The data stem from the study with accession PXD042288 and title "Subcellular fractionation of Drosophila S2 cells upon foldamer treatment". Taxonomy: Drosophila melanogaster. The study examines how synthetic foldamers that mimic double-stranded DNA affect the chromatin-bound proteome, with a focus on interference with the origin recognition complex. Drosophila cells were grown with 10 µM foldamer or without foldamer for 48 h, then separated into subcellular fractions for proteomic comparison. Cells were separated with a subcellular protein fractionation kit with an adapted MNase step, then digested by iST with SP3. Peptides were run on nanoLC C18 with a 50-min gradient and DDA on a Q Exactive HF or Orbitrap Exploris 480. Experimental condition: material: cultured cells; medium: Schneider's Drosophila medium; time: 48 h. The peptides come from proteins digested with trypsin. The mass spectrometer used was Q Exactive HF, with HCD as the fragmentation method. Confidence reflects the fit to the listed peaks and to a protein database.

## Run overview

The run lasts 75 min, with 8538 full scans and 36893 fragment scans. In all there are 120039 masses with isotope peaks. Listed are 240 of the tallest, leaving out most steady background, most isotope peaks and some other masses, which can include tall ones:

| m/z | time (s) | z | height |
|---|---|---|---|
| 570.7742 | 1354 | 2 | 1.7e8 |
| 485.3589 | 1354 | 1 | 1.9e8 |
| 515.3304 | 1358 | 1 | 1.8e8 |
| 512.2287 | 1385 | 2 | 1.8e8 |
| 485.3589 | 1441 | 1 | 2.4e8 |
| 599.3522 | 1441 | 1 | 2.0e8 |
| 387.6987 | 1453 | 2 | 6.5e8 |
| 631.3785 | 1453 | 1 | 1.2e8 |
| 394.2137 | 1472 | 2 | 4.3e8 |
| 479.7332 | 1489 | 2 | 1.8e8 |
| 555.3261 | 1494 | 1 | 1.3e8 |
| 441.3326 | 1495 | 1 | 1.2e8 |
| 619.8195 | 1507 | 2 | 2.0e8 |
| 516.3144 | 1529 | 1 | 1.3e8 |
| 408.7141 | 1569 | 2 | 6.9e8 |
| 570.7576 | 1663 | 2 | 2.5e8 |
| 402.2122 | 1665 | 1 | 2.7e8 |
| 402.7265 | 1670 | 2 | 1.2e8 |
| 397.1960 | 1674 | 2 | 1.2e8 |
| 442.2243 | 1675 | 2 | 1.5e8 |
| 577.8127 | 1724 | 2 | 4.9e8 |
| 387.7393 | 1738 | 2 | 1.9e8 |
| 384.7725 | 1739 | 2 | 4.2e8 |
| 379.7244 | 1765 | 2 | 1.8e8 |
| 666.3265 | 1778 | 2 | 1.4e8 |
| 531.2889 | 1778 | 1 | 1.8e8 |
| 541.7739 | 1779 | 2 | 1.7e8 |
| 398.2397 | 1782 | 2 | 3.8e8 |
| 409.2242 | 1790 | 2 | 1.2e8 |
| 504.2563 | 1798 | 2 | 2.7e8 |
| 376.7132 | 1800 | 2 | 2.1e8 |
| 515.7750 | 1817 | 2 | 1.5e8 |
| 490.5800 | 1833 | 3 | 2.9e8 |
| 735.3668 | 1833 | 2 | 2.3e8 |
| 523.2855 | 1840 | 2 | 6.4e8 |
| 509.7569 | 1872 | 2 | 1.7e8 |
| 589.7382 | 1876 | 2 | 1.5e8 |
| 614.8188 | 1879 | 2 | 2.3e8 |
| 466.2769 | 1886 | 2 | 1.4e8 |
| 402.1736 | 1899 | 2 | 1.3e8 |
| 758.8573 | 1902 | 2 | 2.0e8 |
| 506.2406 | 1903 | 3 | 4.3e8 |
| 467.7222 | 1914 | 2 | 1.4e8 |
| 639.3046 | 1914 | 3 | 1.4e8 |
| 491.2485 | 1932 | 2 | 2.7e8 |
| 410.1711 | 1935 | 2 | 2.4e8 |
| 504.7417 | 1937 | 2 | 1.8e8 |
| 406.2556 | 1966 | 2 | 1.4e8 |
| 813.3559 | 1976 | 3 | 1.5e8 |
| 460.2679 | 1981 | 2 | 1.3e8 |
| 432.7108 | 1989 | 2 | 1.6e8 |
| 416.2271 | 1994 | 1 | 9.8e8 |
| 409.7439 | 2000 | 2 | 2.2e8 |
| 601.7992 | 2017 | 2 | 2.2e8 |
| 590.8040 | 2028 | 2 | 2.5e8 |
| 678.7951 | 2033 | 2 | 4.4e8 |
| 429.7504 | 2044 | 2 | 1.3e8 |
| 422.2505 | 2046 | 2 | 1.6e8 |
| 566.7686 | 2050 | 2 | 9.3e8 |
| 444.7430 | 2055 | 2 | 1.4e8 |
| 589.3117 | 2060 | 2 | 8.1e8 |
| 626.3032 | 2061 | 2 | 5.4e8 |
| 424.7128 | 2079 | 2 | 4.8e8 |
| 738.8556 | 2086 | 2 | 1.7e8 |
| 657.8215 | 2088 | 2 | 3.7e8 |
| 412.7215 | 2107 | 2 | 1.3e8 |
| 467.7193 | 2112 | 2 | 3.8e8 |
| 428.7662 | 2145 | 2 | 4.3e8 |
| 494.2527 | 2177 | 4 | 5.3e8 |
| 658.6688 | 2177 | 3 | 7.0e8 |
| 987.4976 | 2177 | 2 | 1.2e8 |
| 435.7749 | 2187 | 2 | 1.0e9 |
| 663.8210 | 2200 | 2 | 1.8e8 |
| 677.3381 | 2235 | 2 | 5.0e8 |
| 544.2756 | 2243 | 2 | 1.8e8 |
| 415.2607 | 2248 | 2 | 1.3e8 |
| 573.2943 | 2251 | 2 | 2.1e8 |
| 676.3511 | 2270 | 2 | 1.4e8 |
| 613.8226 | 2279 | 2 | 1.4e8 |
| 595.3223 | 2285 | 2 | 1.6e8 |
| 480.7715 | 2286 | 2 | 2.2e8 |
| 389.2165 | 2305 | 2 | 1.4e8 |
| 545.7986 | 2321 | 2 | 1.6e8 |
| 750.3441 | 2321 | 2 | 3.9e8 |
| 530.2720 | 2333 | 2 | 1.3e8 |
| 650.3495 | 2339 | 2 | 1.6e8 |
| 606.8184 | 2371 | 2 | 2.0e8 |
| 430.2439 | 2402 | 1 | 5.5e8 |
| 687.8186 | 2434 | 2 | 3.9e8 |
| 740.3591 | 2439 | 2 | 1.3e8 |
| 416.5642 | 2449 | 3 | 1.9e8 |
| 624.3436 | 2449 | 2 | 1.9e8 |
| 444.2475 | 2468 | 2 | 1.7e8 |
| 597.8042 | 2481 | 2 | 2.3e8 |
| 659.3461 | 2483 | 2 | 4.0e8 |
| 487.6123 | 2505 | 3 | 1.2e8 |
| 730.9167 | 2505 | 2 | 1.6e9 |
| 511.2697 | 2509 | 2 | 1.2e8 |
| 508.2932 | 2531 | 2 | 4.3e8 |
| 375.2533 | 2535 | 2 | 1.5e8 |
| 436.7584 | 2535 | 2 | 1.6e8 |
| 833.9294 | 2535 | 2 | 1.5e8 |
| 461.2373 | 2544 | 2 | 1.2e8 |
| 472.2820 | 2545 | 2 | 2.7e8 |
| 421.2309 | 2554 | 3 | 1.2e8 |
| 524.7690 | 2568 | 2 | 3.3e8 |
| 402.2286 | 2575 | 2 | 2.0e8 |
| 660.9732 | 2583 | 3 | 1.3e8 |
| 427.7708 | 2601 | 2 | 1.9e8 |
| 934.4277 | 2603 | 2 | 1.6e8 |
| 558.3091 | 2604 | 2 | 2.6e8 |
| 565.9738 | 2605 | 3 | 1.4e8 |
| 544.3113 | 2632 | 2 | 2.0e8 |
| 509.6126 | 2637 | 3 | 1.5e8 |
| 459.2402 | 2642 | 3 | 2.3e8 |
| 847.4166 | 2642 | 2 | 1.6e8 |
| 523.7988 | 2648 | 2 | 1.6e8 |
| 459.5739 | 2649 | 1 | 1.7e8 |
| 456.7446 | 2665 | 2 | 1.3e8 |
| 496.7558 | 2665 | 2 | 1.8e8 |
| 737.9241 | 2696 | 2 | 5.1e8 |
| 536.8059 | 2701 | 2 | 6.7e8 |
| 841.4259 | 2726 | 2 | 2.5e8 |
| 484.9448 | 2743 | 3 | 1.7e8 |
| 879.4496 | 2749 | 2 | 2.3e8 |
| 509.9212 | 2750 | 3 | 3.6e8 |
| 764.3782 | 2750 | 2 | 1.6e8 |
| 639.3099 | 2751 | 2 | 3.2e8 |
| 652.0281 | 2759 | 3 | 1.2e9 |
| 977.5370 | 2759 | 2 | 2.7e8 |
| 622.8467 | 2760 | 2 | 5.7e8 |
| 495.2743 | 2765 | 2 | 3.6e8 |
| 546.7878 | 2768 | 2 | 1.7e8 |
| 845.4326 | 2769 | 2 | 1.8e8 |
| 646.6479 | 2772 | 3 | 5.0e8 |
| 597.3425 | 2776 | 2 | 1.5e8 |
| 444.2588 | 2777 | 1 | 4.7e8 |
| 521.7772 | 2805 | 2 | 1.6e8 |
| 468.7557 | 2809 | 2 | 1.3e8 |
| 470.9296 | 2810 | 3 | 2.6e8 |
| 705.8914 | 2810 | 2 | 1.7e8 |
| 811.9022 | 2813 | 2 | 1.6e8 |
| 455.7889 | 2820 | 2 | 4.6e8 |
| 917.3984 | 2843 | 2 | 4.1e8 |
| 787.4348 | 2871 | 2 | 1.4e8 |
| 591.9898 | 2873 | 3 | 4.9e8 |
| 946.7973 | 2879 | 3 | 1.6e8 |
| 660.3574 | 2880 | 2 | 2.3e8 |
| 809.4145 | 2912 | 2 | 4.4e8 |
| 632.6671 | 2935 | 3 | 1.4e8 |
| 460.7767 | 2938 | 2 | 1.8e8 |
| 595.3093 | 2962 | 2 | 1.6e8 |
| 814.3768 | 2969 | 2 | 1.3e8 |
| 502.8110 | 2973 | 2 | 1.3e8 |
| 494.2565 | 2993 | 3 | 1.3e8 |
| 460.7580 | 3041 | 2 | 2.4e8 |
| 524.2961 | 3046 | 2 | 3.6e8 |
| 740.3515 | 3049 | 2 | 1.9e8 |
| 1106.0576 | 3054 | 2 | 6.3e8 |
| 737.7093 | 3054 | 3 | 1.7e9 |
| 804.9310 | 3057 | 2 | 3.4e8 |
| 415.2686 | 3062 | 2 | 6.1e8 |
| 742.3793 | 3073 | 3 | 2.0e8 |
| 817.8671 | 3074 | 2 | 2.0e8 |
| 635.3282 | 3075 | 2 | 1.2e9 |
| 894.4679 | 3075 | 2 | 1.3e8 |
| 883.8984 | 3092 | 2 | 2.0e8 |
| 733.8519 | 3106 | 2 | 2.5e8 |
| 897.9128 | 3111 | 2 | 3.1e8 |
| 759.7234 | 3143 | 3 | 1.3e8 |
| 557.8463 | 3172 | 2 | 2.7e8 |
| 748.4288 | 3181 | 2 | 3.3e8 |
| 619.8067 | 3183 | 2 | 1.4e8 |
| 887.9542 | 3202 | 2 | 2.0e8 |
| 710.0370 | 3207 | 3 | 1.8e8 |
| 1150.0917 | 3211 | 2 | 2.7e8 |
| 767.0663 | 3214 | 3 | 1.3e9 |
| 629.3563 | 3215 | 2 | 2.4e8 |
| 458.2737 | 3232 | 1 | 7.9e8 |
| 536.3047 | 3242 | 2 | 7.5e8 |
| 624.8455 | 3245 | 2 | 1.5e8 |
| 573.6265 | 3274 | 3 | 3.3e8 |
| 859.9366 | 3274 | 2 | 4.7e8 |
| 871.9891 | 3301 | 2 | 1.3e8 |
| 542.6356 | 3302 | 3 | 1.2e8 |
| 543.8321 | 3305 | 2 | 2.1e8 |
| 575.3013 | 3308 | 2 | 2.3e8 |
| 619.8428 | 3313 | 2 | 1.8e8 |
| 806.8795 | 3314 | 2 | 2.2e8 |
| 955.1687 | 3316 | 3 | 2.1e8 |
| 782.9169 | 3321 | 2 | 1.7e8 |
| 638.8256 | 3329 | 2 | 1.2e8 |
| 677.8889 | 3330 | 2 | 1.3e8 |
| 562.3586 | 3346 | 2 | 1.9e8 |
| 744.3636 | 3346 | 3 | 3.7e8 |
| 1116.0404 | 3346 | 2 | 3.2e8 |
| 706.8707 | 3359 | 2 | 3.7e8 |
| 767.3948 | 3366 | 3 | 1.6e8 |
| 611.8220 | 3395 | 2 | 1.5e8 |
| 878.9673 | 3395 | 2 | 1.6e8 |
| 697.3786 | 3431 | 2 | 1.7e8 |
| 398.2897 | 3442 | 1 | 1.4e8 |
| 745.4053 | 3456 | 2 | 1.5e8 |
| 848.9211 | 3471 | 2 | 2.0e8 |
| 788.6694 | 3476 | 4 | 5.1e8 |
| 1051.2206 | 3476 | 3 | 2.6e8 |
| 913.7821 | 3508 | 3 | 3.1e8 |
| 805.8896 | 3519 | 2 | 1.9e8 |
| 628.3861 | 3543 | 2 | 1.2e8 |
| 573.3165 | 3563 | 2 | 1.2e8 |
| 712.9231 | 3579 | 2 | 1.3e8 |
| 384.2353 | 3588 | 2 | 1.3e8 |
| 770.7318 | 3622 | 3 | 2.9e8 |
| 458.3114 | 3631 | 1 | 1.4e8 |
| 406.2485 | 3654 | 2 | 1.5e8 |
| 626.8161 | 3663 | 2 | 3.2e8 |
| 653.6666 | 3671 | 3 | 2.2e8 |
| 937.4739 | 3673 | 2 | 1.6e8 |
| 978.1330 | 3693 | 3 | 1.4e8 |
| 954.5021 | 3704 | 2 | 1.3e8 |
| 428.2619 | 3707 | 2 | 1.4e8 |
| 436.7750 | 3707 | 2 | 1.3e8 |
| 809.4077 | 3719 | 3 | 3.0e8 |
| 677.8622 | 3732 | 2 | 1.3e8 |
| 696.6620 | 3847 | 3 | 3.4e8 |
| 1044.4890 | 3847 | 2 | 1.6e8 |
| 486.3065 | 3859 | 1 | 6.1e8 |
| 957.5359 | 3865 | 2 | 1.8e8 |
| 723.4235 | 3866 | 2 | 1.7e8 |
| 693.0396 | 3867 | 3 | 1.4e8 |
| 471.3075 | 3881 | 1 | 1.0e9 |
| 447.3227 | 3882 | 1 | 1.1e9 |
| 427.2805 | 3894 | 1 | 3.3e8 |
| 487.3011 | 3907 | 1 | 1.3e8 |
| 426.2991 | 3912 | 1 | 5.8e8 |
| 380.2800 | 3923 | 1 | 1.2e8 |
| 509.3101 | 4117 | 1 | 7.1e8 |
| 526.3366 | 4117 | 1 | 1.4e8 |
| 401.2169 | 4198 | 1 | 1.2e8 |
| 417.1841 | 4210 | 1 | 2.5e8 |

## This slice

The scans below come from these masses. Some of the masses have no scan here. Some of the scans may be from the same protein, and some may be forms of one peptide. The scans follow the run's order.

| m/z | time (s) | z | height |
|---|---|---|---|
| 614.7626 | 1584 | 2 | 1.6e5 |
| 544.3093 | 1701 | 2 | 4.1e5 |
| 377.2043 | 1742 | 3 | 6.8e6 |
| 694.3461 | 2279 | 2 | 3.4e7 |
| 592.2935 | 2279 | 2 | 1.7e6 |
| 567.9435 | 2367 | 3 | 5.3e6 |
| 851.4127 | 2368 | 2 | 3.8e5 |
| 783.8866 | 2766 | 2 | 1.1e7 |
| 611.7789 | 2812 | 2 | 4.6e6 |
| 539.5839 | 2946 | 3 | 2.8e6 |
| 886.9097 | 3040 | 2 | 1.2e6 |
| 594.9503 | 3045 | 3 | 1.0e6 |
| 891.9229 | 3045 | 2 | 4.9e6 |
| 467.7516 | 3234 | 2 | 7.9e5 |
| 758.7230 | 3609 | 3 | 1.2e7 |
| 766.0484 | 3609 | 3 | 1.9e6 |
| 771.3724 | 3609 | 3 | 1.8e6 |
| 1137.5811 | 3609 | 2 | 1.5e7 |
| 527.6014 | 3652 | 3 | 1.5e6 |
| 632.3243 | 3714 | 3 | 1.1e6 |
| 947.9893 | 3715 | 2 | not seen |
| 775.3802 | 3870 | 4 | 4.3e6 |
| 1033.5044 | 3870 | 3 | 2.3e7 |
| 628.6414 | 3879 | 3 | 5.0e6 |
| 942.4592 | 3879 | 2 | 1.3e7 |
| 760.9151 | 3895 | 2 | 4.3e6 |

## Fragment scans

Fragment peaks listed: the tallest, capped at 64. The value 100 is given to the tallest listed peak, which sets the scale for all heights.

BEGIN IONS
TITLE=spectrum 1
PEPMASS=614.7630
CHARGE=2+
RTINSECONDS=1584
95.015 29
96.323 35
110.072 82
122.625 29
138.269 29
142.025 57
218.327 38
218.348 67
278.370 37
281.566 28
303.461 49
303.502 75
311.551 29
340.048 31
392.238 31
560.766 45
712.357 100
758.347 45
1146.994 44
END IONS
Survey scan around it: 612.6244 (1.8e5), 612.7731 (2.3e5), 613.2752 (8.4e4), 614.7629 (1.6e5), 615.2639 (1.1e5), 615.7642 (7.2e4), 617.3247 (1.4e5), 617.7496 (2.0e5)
Fragment assignments: nothing assigned
Candidates: not identified

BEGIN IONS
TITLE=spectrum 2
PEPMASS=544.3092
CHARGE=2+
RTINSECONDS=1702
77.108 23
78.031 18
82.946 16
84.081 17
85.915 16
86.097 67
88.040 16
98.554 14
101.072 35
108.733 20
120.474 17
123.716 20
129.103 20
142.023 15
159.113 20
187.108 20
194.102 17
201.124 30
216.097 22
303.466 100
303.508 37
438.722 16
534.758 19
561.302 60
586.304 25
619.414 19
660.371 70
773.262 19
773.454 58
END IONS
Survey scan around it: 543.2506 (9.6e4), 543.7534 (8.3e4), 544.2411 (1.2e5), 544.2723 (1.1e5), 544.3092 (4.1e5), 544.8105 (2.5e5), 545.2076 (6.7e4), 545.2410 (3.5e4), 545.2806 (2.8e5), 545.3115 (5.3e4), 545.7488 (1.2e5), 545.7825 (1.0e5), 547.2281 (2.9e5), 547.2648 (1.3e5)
Fragment assignments:
561.302 y6
660.371 y7
773.454 y8
187.108 b2
129.103 y1-H2O
201.124 y2-NH3
159.113 a2
84.081 imm K-NH3
86.097 imm L/I
101.072 imm Q
Candidates:
1. VSQLVSQAGAK (confidence 90%)
Source protein: Dynein heavy chain, cytoplasmic (Dhc64C, P37276)

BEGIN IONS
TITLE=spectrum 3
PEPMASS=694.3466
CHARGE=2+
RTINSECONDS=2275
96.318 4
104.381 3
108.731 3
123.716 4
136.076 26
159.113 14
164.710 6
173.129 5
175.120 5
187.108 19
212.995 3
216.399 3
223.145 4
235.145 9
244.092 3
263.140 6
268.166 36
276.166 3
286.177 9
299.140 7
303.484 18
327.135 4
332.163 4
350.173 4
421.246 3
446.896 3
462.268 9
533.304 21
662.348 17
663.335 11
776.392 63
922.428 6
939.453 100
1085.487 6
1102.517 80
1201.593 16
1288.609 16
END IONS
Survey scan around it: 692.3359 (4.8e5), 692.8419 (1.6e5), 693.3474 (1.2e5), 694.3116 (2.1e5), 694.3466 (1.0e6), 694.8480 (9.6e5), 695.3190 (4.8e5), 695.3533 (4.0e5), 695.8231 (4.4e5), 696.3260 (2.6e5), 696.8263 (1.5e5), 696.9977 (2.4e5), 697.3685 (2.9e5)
Fragment assignments:
175.120 y1
276.166 y2
462.268 y4
533.304 y5
662.348 y6
776.392 y7
939.453 y8
1102.517 y9
1201.593 y10
1288.609 y11
187.108 b2
286.177 b3
922.428 y8-NH3
1085.487 y9-NH3
268.166 b3-H2O
159.113 a2
235.145 int. VY-CO
244.092 int. NE
263.140 int. VY
299.140 int. YY-CO
327.135 int. YY
332.163 int. SVY-H2O
350.173 int. SVY
136.076 imm Y
Candidates:
1. VSVYYNEASVTR (confidence 99%)
Source protein: Tubulin beta chain (betaTub60D, A0A0B4LGH1)

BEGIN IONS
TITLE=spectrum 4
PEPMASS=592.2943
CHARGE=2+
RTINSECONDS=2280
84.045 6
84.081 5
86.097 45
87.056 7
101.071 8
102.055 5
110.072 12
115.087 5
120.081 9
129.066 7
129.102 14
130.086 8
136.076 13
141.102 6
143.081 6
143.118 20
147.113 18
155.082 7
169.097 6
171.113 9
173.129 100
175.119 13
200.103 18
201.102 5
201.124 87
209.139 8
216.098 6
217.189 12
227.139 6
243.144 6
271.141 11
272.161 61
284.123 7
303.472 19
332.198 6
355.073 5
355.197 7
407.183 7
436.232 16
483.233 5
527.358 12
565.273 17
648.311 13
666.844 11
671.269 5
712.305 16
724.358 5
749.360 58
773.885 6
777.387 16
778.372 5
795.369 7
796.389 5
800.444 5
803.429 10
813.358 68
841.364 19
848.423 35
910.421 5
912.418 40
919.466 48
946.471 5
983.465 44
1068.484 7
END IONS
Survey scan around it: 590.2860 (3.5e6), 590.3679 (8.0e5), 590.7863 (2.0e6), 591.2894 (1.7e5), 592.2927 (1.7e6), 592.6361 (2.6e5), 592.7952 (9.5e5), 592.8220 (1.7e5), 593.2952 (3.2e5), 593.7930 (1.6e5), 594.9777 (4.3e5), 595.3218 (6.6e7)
Fragment assignments:
175.119 y1
436.232 y3
565.273 y4
712.305 y5
813.358 y6
407.183 y6(2+)
912.418 y7
983.465 y8
201.124 b2
272.161 b3
648.311 y5-CH4SO
749.360 y6-CH4SO
848.423 y7-CH4SO
919.466 y8-CH4SO
483.233 y8-H2O(2+)
173.129 a2
143.118 int. AV-CO
171.113 int. AV
84.045 imm E-H2O
86.097 imm L/I
87.056 imm N
102.055 imm E
120.081 imm F
Candidates:
1. SLAVTM(+15.99)ENFR (confidence 99%)
Source protein: Transitional endoplasmic reticulum ATPase TER94 (TER94, Q7KN62)

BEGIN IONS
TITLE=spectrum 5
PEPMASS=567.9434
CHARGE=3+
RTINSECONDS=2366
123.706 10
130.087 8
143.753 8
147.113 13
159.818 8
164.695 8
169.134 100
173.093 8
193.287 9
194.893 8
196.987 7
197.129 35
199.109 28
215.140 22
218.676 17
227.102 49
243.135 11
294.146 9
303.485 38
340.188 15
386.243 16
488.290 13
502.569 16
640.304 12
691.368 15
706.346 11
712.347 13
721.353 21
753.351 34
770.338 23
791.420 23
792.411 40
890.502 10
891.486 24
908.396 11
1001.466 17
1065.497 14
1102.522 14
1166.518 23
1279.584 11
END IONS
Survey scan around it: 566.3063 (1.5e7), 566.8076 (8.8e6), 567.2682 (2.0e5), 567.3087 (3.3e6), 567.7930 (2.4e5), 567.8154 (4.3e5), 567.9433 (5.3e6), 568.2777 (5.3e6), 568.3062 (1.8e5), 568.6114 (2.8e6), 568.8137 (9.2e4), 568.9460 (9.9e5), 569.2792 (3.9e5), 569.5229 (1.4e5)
Fragment assignments:
147.113 y1
294.146 y2
770.338 y6
1166.518 y10
1279.584 y11
640.304 y11(2+)
753.351 y13(2+)
502.569 y13(3+)
197.129 b2
130.087 y1-NH3
1001.466 y9-CH4SO
1102.522 y10-CH4SO
721.353 y13-CH4SO(2+)
169.134 a2
340.188 int. PEI
Candidates:
1. PVPEITSAHFEEAM(+15.99)K (confidence 85%)
2. anything else (confidence 15%)
Source protein: Transitional endoplasmic reticulum ATPase TER94 (TER94, Q7KN62)

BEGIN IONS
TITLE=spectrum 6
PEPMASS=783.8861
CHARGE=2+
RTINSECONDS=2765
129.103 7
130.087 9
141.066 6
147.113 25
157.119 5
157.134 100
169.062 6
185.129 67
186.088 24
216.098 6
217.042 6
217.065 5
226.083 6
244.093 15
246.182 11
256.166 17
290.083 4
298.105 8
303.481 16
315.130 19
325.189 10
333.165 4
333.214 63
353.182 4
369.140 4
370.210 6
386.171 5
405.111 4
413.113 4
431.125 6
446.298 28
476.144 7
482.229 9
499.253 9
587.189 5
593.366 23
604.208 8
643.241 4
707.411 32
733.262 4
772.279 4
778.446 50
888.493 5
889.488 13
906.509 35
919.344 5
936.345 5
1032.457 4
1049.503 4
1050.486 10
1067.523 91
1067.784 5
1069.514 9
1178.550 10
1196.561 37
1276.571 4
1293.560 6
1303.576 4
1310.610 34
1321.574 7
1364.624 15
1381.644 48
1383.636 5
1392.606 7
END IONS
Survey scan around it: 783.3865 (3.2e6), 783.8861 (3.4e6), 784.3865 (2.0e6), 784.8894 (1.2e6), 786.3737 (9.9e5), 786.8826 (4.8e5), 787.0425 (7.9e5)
Fragment assignments:
147.113 y1
246.182 y2
333.214 y3
446.298 y4
593.366 y5
707.411 y6
778.446 y7
906.509 y8
1067.523 y9
1196.561 y10
1310.610 y11
1381.644 y12
185.129 b2
256.166 b3
370.210 b4
499.253 b5
129.103 y1-H2O
130.087 y1-NH3
888.493 y8-H2O
889.488 y8-NH3
1049.503 y9-H2O
1050.486 y9-NH3
1178.550 y10-H2O
1364.624 y12-NH3
353.182 b4-NH3
482.229 b5-NH3
643.241 b6-NH3
1303.576 b12-NH3
157.134 a2
186.088 int. AN
216.098 int. NE-CO
226.083 int. NE-H2O
244.093 int. NE
290.083 int. C[+58.0055]Q
315.130 int. ANE
405.111 int. NEC[+58.0055]
476.144 int. ANEC[+58.0055]
Candidates:
1. AIANEC[+58.0055]QANFISVK at M+1 (confidence 90%)
Source protein: Transitional endoplasmic reticulum ATPase TER94 (TER94, Q7KN62)

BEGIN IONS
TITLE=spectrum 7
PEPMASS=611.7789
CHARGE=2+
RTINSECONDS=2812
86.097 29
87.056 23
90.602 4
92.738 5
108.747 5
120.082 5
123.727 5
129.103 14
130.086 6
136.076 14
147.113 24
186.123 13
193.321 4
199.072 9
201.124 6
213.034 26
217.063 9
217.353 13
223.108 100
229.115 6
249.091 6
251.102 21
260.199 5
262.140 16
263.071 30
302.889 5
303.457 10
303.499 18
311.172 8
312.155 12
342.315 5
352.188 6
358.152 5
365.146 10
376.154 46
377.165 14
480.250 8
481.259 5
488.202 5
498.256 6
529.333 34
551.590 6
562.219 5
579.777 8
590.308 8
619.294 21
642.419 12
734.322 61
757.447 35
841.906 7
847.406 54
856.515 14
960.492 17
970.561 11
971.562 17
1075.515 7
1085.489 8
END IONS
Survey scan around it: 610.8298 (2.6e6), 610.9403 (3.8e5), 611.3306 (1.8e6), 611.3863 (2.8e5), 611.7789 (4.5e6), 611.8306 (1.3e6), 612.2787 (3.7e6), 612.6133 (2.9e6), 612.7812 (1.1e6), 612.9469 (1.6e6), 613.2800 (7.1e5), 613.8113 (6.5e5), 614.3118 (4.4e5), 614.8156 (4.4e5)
Fragment assignments:
147.113 y1
262.140 y2
377.165 y3
619.294 y5
734.322 y6
847.406 y7
960.492 y8
1075.515 y9
263.071 b2
376.154 b3
129.103 y1-H2O
130.086 y1-NH3
488.202 y4-H2O
199.072 b2-CH4SO
312.155 b3-CH4SO
579.777 p-CH4SO(2+)
86.097 imm L/I
Candidates:
1. M(+15.99)DLIDLEDDK (confidence 99%)
Source protein: Transitional endoplasmic reticulum ATPase TER94 (TER94, Q7KN62)

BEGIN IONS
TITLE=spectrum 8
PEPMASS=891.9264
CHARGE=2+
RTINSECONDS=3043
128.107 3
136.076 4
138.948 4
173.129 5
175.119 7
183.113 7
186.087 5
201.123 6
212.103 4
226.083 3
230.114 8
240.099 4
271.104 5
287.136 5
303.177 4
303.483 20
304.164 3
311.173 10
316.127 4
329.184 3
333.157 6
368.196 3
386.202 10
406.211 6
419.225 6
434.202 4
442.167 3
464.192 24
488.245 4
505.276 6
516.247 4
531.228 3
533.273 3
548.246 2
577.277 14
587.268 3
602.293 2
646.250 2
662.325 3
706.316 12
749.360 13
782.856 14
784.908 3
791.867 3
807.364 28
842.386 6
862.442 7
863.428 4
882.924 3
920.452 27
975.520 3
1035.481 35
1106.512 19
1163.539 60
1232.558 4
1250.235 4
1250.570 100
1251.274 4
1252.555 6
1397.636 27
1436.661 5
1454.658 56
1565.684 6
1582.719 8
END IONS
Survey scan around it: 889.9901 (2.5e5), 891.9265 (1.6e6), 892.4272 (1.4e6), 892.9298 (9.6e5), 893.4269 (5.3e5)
Fragment assignments:
175.119 y1
303.177 y2
464.192 y3
577.277 y4
706.316 y5
807.364 y6
920.452 y7
1035.481 y8
1106.512 y9
1163.539 y10
1250.570 y11
1397.636 y12
1454.658 y13
1582.719 y14
791.867 y14(2+)
842.386 y15(2+)
201.123 b2
329.184 b3
386.202 b4
533.273 b5
1232.558 y11-H2O
1436.661 y13-H2O
1565.684 y14-NH3
782.856 y14-H2O(2+)
183.113 b2-H2O
311.173 b3-H2O
368.196 b4-H2O
516.247 b5-NH3
602.293 b6-H2O
173.129 a2
505.276 a5
882.924 p-H2O(2+)
186.087 int. QG
212.103 int. TQ-H2O
230.114 int. TQ
287.136 int. TQG
333.157 int. QGF
434.202 int. TQGF
Candidates:
1. VTQGFSGADLTEIC[+58.0055]QR (confidence 90%)
Source protein: Transitional endoplasmic reticulum ATPase TER94 (TER94, Q7KN62)

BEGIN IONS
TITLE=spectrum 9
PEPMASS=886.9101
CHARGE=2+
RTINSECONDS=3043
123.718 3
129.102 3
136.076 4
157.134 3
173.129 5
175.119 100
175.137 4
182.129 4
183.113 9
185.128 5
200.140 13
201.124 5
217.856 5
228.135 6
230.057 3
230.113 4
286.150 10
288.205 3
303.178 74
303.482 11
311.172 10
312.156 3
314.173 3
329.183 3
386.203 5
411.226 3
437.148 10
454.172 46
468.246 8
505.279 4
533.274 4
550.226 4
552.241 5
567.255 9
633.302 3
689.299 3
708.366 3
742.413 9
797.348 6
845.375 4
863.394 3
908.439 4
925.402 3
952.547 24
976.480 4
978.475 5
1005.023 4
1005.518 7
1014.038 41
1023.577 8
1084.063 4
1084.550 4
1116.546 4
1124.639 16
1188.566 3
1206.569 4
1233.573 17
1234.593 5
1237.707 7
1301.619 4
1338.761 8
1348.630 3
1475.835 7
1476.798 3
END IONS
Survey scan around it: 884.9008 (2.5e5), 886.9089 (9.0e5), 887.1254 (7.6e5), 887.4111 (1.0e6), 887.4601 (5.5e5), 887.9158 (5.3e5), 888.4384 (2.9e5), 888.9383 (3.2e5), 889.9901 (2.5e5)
Fragment assignments:
175.119 y1
303.178 y2
454.172 y3
567.255 y4
797.348 y6
201.124 b2
329.183 b3
386.203 b4
533.274 b5
863.394 b9
976.480 b10
1206.569 b12
286.150 y2-NH3
437.148 y3-NH3
550.226 y4-NH3
183.113 b2-H2O
311.172 b3-H2O
312.156 b3-NH3
845.375 b9-H2O
1188.566 b12-H2O
173.129 a2
505.279 a5
230.113 int. TQ
Candidates:
1. VTQGFSGADLTEIC[+47.9847]QR (confidence 40%)
2. anything else (confidence 60%)
Source protein: Transitional endoplasmic reticulum ATPase TER94 (TER94, Q7KN62), if the peptide is right

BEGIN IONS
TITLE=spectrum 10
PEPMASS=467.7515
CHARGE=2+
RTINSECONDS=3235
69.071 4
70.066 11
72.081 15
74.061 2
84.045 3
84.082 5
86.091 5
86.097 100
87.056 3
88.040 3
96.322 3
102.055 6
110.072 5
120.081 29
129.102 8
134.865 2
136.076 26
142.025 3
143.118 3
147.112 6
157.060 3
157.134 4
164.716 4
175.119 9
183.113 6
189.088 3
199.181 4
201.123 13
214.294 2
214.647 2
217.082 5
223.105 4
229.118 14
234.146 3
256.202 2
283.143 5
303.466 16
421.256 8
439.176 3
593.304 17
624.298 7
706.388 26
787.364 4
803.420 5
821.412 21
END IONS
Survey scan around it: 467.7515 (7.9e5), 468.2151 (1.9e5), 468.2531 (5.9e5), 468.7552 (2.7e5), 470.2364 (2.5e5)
Fragment assignments:
175.119 y1
421.256 y3
593.304 y5
706.388 y6
821.412 y7
229.118 b2
201.123 a2
72.081 imm V
86.097 imm L/I
88.040 imm D
120.081 imm F
Candidates:
1. IDLGDFVR (confidence 75%)
2. anything else (confidence 25%)
Source protein: Dynein heavy chain, cytoplasmic (Dhc64C, P37276), if the peptide is right

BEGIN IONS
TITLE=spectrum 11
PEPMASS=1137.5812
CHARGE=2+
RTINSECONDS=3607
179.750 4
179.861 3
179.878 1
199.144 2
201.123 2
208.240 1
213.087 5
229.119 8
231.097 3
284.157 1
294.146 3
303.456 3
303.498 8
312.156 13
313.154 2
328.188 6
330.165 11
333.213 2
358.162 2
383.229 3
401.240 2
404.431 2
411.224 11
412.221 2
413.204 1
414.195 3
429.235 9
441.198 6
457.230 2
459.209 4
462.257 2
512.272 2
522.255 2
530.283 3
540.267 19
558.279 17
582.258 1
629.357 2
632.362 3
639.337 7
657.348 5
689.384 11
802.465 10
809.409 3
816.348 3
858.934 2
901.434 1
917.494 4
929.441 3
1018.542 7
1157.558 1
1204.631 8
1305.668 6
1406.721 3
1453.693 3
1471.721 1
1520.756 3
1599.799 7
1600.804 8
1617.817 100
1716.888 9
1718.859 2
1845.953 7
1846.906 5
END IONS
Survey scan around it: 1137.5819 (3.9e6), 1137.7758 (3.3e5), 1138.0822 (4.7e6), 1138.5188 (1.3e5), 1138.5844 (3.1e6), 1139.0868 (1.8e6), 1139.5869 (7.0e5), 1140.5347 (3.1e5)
Fragment assignments:
333.213 y3
462.257 y4
632.362 y6
689.384 y7
802.465 y8
917.494 y9
1018.542 y10
1204.631 y11
1305.668 y12
1406.721 y13
1520.756 y14
1617.817 y15
809.409 y15(2+)
1716.888 y16
858.934 y16(2+)
231.097 b2
330.165 b3
429.235 b4
558.279 b5
657.348 b6
1599.799 y15-H2O
1600.804 y15-NH3
213.087 b2-H2O
312.156 b3-H2O
411.224 b4-H2O
540.267 b5-H2O
639.337 b6-H2O
401.240 a4
530.283 a5
199.144 int. VV
201.123 int. TV
229.119 int. VE
328.188 int. VVE
412.221 int. VPNT
414.195 int. PNTT
Candidates:
1. ETVVEVPNTTWTDIGGLESVK (confidence 99%)
Source protein: Transitional endoplasmic reticulum ATPase TER94 (TER94, Q7KN62)

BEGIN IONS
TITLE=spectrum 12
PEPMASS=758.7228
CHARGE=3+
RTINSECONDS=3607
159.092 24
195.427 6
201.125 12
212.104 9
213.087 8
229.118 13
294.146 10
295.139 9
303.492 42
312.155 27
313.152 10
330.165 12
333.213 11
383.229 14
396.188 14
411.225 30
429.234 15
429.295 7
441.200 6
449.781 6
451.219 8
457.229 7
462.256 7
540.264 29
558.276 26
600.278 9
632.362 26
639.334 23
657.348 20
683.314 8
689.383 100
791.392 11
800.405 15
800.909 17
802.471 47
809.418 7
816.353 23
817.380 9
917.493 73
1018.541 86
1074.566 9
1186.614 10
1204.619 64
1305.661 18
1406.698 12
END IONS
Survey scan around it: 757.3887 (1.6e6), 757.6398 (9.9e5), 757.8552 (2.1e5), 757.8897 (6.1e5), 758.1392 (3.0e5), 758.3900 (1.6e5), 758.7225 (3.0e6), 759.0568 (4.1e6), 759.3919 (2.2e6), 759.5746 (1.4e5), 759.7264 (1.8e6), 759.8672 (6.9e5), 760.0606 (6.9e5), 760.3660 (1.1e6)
Same neutral mass as scan 11, at another charge and at about the same time. Recurring here: that scan's y4, y6, y7, y8, y9, y10, y11 and y12.
Fragment assignments:
333.213 y3
462.256 y4
632.362 y6
689.383 y7
802.471 y8
917.493 y9
1018.541 y10
1204.619 y11
1305.661 y12
330.165 b3
429.234 b4
558.276 b5
657.348 b6
1186.614 y11-H2O
800.405 y15-H2O(2+)
213.087 b2-H2O
312.155 b3-H2O
411.225 b4-H2O
540.264 b5-H2O
639.334 b6-H2O
201.125 int. TV
212.104 int. PN
229.118 int. VE
295.139 int. PNT-H2O
313.152 int. PNT
600.278 int. PNTTW
159.092 imm W
800.909 y15-H2O(2+) 13C
Candidates:
1. ETVVEVPNTTWTDIGGLESVK (confidence 99%)
Source protein: Transitional endoplasmic reticulum ATPase TER94 (TER94, Q7KN62)

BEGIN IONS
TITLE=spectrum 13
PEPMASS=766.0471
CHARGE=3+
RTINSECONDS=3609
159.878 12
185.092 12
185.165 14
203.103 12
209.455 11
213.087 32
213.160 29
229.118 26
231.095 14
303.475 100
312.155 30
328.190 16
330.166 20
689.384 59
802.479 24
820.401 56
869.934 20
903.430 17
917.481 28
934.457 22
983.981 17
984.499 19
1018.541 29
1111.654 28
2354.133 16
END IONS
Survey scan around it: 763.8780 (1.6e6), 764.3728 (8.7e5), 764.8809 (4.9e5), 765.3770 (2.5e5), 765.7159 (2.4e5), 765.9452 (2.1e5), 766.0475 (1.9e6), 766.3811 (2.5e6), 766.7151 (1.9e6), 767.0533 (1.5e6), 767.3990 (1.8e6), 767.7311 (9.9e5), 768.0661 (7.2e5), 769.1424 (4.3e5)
Fragment assignments: nothing assigned
Candidates: no confident match

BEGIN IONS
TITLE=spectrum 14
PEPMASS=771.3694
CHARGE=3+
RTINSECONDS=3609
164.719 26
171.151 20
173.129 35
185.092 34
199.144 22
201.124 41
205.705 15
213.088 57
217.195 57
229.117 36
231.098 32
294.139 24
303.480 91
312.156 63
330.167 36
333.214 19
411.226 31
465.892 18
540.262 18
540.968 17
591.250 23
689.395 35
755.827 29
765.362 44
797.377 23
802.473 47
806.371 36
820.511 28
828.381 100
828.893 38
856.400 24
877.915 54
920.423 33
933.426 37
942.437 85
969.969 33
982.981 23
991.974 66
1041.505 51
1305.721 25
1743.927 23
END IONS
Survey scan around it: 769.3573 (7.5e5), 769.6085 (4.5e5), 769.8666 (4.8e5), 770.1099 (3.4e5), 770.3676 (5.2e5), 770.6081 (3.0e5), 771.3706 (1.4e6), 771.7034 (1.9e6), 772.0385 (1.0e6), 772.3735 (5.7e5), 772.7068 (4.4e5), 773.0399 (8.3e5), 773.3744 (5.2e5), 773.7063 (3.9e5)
Fragment assignments:
333.214 y3
689.395 y7
802.473 y8
828.381 y15(2+)
877.915 y16(2+)
942.437 y17(2+)
991.974 y18(2+)
1041.505 y19(2+)
231.098 b2
330.167 b3
933.426 y17-H2O(2+)
982.981 y18-H2O(2+)
213.088 b2-H2O
312.156 b3-H2O
411.226 b4-H2O
540.262 b5-H2O
765.362 p-H2O(3+)
171.151 int. VV-CO
173.129 int. TV-CO
199.144 int. VV
201.124 int. TV
229.117 int. VE
Candidates:
1. ETVVEVPNTTWTDIGGLESVK and a calcium ion in place of two protons (+37.947 Da), position not fixed by the fragments (confidence 40%)
2. anything else (confidence 60%)
Source protein: Transitional endoplasmic reticulum ATPase TER94 (TER94, Q7KN62), if the peptide is right

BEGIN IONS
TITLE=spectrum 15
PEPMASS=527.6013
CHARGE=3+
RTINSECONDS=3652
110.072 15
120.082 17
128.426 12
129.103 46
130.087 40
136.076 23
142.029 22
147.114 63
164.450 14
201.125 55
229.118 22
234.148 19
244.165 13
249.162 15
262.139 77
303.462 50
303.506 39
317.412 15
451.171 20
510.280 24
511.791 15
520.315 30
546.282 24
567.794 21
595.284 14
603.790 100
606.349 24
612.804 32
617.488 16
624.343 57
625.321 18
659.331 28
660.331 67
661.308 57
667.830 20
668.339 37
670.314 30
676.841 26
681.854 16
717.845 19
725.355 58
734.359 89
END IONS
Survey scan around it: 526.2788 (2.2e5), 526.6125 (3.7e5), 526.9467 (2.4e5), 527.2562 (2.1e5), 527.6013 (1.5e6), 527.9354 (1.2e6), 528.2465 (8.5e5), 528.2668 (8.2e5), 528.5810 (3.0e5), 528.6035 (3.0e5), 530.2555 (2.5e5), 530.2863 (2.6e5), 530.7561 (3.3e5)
Fragment assignments:
147.114 y1
262.139 y2
612.804 y10(2+)
676.841 y11(2+)
734.359 y12(2+)
229.118 b2
129.103 y1-H2O
130.087 y1-NH3
667.830 y11-H2O(2+)
668.339 y11-NH3(2+)
725.355 y12-H2O(2+)
201.125 a2
136.076 imm Y
Candidates:
1. LDQLIYIPLPDDK with a calcium ion in place of two protons (+37.947 Da); the site is not settled (confidence 35%)
2. anything else (confidence 65%)
Source protein: Transitional endoplasmic reticulum ATPase TER94 (TER94, Q7KN62), if the peptide is right

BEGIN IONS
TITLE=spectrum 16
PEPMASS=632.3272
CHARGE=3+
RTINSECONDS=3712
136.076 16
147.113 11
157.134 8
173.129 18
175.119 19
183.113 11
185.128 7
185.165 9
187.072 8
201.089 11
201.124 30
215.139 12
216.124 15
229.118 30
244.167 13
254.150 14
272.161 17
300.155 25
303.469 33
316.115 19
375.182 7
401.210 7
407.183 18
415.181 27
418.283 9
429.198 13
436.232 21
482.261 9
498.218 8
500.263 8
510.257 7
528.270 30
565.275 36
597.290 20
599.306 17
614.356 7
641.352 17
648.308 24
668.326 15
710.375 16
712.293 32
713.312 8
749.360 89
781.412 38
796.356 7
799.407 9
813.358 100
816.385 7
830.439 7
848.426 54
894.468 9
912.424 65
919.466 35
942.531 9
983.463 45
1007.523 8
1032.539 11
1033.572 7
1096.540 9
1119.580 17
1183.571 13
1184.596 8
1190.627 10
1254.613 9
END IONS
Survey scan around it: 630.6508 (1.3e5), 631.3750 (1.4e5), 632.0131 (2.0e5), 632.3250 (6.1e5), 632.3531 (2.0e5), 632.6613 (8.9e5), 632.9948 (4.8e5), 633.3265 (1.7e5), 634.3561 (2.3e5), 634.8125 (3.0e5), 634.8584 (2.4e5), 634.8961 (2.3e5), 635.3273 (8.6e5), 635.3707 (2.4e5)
Relative to scan 4, this peptide measures about 711.39 Da heavier. The peaks in common include scan 4's y1, y3, y4, y6, y6(2+), y7 and y8.
Fragment assignments:
175.119 y1
436.232 y3
565.275 y4
813.358 y6
407.183 y6(2+)
912.424 y7
983.463 y8
1096.540 y9
1183.571 y10
1254.613 y11
229.118 b2
300.155 b3
429.198 b4
528.270 b5
641.352 b6
648.308 y5-CH4SO
749.360 y6-CH4SO
375.182 y6-CH4SO(2+)
848.426 y7-CH4SO
919.466 y8-CH4SO
1119.580 y10-CH4SO
510.257 b5-H2O
781.412 b8-H2O
201.124 a2
272.161 a3
157.134 int. LA-CO
185.128 int. LA
187.072 int. DA
201.089 int. AE
316.115 int. DAE
415.181 int. DAEV
Candidates:
1. IDAEVLASLAVTM(+15.99)ENFR (confidence 99%)
Source protein: Transitional endoplasmic reticulum ATPase TER94 (TER94, Q7KN62)

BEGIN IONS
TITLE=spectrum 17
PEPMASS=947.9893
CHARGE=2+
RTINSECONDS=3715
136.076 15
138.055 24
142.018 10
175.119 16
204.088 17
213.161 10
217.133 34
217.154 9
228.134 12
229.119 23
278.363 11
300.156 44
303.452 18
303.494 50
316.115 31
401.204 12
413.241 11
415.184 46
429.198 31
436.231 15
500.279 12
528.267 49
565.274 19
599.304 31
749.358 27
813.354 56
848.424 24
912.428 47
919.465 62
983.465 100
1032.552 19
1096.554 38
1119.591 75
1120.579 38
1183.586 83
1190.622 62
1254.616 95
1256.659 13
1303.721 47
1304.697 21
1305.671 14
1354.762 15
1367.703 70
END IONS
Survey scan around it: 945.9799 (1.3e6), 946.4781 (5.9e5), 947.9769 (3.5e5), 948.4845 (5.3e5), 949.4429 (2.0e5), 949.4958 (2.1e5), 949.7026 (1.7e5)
The same neutral mass as scan 16, in a different charge state and at about the same time. The peaks in common include scan 16's y3, y4, y6, y7, y8, y9, y10 and y11.
Fragment assignments:
175.119 y1
436.231 y3
565.274 y4
813.354 y6
912.428 y7
983.465 y8
1096.554 y9
1183.586 y10
1254.616 y11
1367.703 y12
229.119 b2
300.156 b3
429.198 b4
528.267 b5
749.358 y6-CH4SO
848.424 y7-CH4SO
919.465 y8-CH4SO
1032.552 y9-CH4SO
1190.622 y11-CH4SO
401.204 a4
213.161 int. VL
316.115 int. DAE
413.241 int. AEVL
415.184 int. DAEV
Candidates:
1. IDAEVLASLAVTM(+15.99)ENFR (confidence 90%)
Source protein: Transitional endoplasmic reticulum ATPase TER94 (TER94, Q7KN62)

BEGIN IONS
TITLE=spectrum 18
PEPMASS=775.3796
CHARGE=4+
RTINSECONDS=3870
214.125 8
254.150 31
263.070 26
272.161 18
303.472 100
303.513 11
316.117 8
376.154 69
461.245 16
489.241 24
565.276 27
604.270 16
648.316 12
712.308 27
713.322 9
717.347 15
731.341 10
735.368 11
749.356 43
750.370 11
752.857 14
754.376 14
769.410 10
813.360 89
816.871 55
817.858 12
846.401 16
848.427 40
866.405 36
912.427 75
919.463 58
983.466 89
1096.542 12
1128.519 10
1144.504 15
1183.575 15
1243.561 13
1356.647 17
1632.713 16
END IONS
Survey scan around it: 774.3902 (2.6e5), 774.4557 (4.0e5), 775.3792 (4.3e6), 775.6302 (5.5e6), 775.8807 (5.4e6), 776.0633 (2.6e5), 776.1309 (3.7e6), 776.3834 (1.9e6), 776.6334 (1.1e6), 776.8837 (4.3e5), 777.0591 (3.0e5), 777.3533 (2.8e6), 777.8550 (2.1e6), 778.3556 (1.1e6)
Relative to scan 17, the neutral mass is about 1203.53 Da heavier. Shared peaks include scan 17's y4, y6, y7, y8, y9 and y10. Moved by the same mass: that scan's b4 to 1632.713 (b14 here).
Fragment assignments:
565.276 y4
712.308 y5
813.360 y6
912.427 y7
983.466 y8
1096.542 y9
1183.575 y10
263.070 b2
376.154 b3
489.241 b4
604.270 b5
717.347 b6
846.401 b7
1632.713 b14
816.871 b14(2+)
866.405 b15(2+)
648.316 y5-CH4SO
749.356 y6-CH4SO
848.427 y7-CH4SO
919.463 y8-CH4SO
461.245 a4
254.150 int. LAS-H2O
272.161 int. LAS
316.117 int. DAE
Candidates:
1. M(+15.99)DLIDLEDDKIDAEVLASLAVTM(+15.99)ENFR (confidence 99%)
Source protein: Transitional endoplasmic reticulum ATPase TER94 (TER94, Q7KN62)

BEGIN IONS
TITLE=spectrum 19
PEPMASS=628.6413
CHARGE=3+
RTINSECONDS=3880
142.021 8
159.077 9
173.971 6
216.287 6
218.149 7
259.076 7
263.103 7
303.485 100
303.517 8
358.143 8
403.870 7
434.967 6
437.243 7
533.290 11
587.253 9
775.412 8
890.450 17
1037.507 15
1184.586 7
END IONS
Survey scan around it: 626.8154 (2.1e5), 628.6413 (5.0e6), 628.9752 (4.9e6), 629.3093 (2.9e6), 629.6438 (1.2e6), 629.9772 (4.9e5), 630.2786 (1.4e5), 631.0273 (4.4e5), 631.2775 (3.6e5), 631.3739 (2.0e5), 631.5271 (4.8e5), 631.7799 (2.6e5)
Fragment assignments:
218.149 y2
533.290 y5
775.412 y7
890.450 y8
1037.507 y9
1184.586 y10
159.077 b2
587.253 b6
358.143 int. PC[+58.0055]V
Candidates:
1. SAAPC[+58.0055]VLFFDELDSIAK (confidence 90%)
Source protein: Transitional endoplasmic reticulum ATPase TER94 (TER94, Q7KN62)

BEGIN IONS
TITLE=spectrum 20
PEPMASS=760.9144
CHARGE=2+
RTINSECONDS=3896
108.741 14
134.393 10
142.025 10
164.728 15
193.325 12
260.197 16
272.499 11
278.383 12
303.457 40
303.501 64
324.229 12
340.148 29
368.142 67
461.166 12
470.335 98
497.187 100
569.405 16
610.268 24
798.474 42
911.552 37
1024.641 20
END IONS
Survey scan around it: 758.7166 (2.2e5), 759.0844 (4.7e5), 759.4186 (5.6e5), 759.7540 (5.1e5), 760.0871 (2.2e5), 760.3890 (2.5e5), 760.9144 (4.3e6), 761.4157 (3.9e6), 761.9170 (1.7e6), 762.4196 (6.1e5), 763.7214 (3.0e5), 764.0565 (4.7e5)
Fragment assignments: nothing assigned
Candidates: no confident match

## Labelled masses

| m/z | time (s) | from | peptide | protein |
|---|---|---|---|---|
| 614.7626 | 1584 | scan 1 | unassigned | - |
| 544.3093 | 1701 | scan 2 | VSQLVSQAGAK | Dhc64C |
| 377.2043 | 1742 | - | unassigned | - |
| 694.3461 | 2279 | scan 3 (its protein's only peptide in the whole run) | VSVYYNEASVTR | betaTub60D (rests on one peptide) |
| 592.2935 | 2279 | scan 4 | SLAVTM(+15.99)ENFR | TER94 |
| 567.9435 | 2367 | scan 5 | PVPEITSAHFEEAM(+15.99)K | TER94 |
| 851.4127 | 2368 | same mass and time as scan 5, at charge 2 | PVPEITSAHFEEAM(+15.99)K | TER94 |
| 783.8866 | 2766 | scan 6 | AIANEC[+58.0055]QANFISVK at M+1 | TER94 |
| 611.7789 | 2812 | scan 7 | M(+15.99)DLIDLEDDK | TER94 |
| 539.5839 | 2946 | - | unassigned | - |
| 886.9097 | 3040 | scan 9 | VTQGFSGADLTEIC[+47.9847]QR (only a guess) | TER94, if the peptide is right |
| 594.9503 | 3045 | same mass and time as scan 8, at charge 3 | VTQGFSGADLTEIC[+58.0055]QR | TER94 |
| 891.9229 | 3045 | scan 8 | VTQGFSGADLTEIC[+58.0055]QR | TER94 |
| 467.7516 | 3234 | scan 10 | IDLGDFVR (uncertain) | Dhc64C, if the peptide is right |
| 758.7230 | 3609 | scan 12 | ETVVEVPNTTWTDIGGLESVK | TER94 |
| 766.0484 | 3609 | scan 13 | unassigned | - |
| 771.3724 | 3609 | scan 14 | ETVVEVPNTTWTDIGGLESVK plus a calcium ion in place of two protons (+37.947 Da), site not determined (only a guess) | TER94, if the peptide is right |
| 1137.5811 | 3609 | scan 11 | ETVVEVPNTTWTDIGGLESVK | TER94 |
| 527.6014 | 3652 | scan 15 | LDQLIYIPLPDDK with a calcium ion in place of two protons (+37.947 Da) (unlocalised) (only a guess) | TER94, if the peptide is right |
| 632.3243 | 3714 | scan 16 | IDAEVLASLAVTM(+15.99)ENFR | TER94 |
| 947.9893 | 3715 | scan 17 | IDAEVLASLAVTM(+15.99)ENFR | TER94 |
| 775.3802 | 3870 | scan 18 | M(+15.99)DLIDLEDDKIDAEVLASLAVTM(+15.99)ENFR | TER94 |
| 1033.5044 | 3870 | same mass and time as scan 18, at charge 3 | M(+15.99)DLIDLEDDKIDAEVLASLAVTM(+15.99)ENFR | TER94 |
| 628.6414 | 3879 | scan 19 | SAAPC[+58.0055]VLFFDELDSIAK | TER94 |
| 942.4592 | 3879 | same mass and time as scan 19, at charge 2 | SAAPC[+58.0055]VLFFDELDSIAK | TER94 |
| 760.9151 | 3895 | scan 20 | unassigned | - |

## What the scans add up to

- Scans 4, 5, 6, 7, 8, 11, 12, 16, 17, 18 and 19: 9 peptides of Transitional endoplasmic reticulum ATPase TER94 (TER94, Q7KN62). These scans cover residues 424-450, 463-483, 527-540, 565-581, 675-690 and 725-739 of its 801 residues. Scans 9, 14 and 15 may belong here too.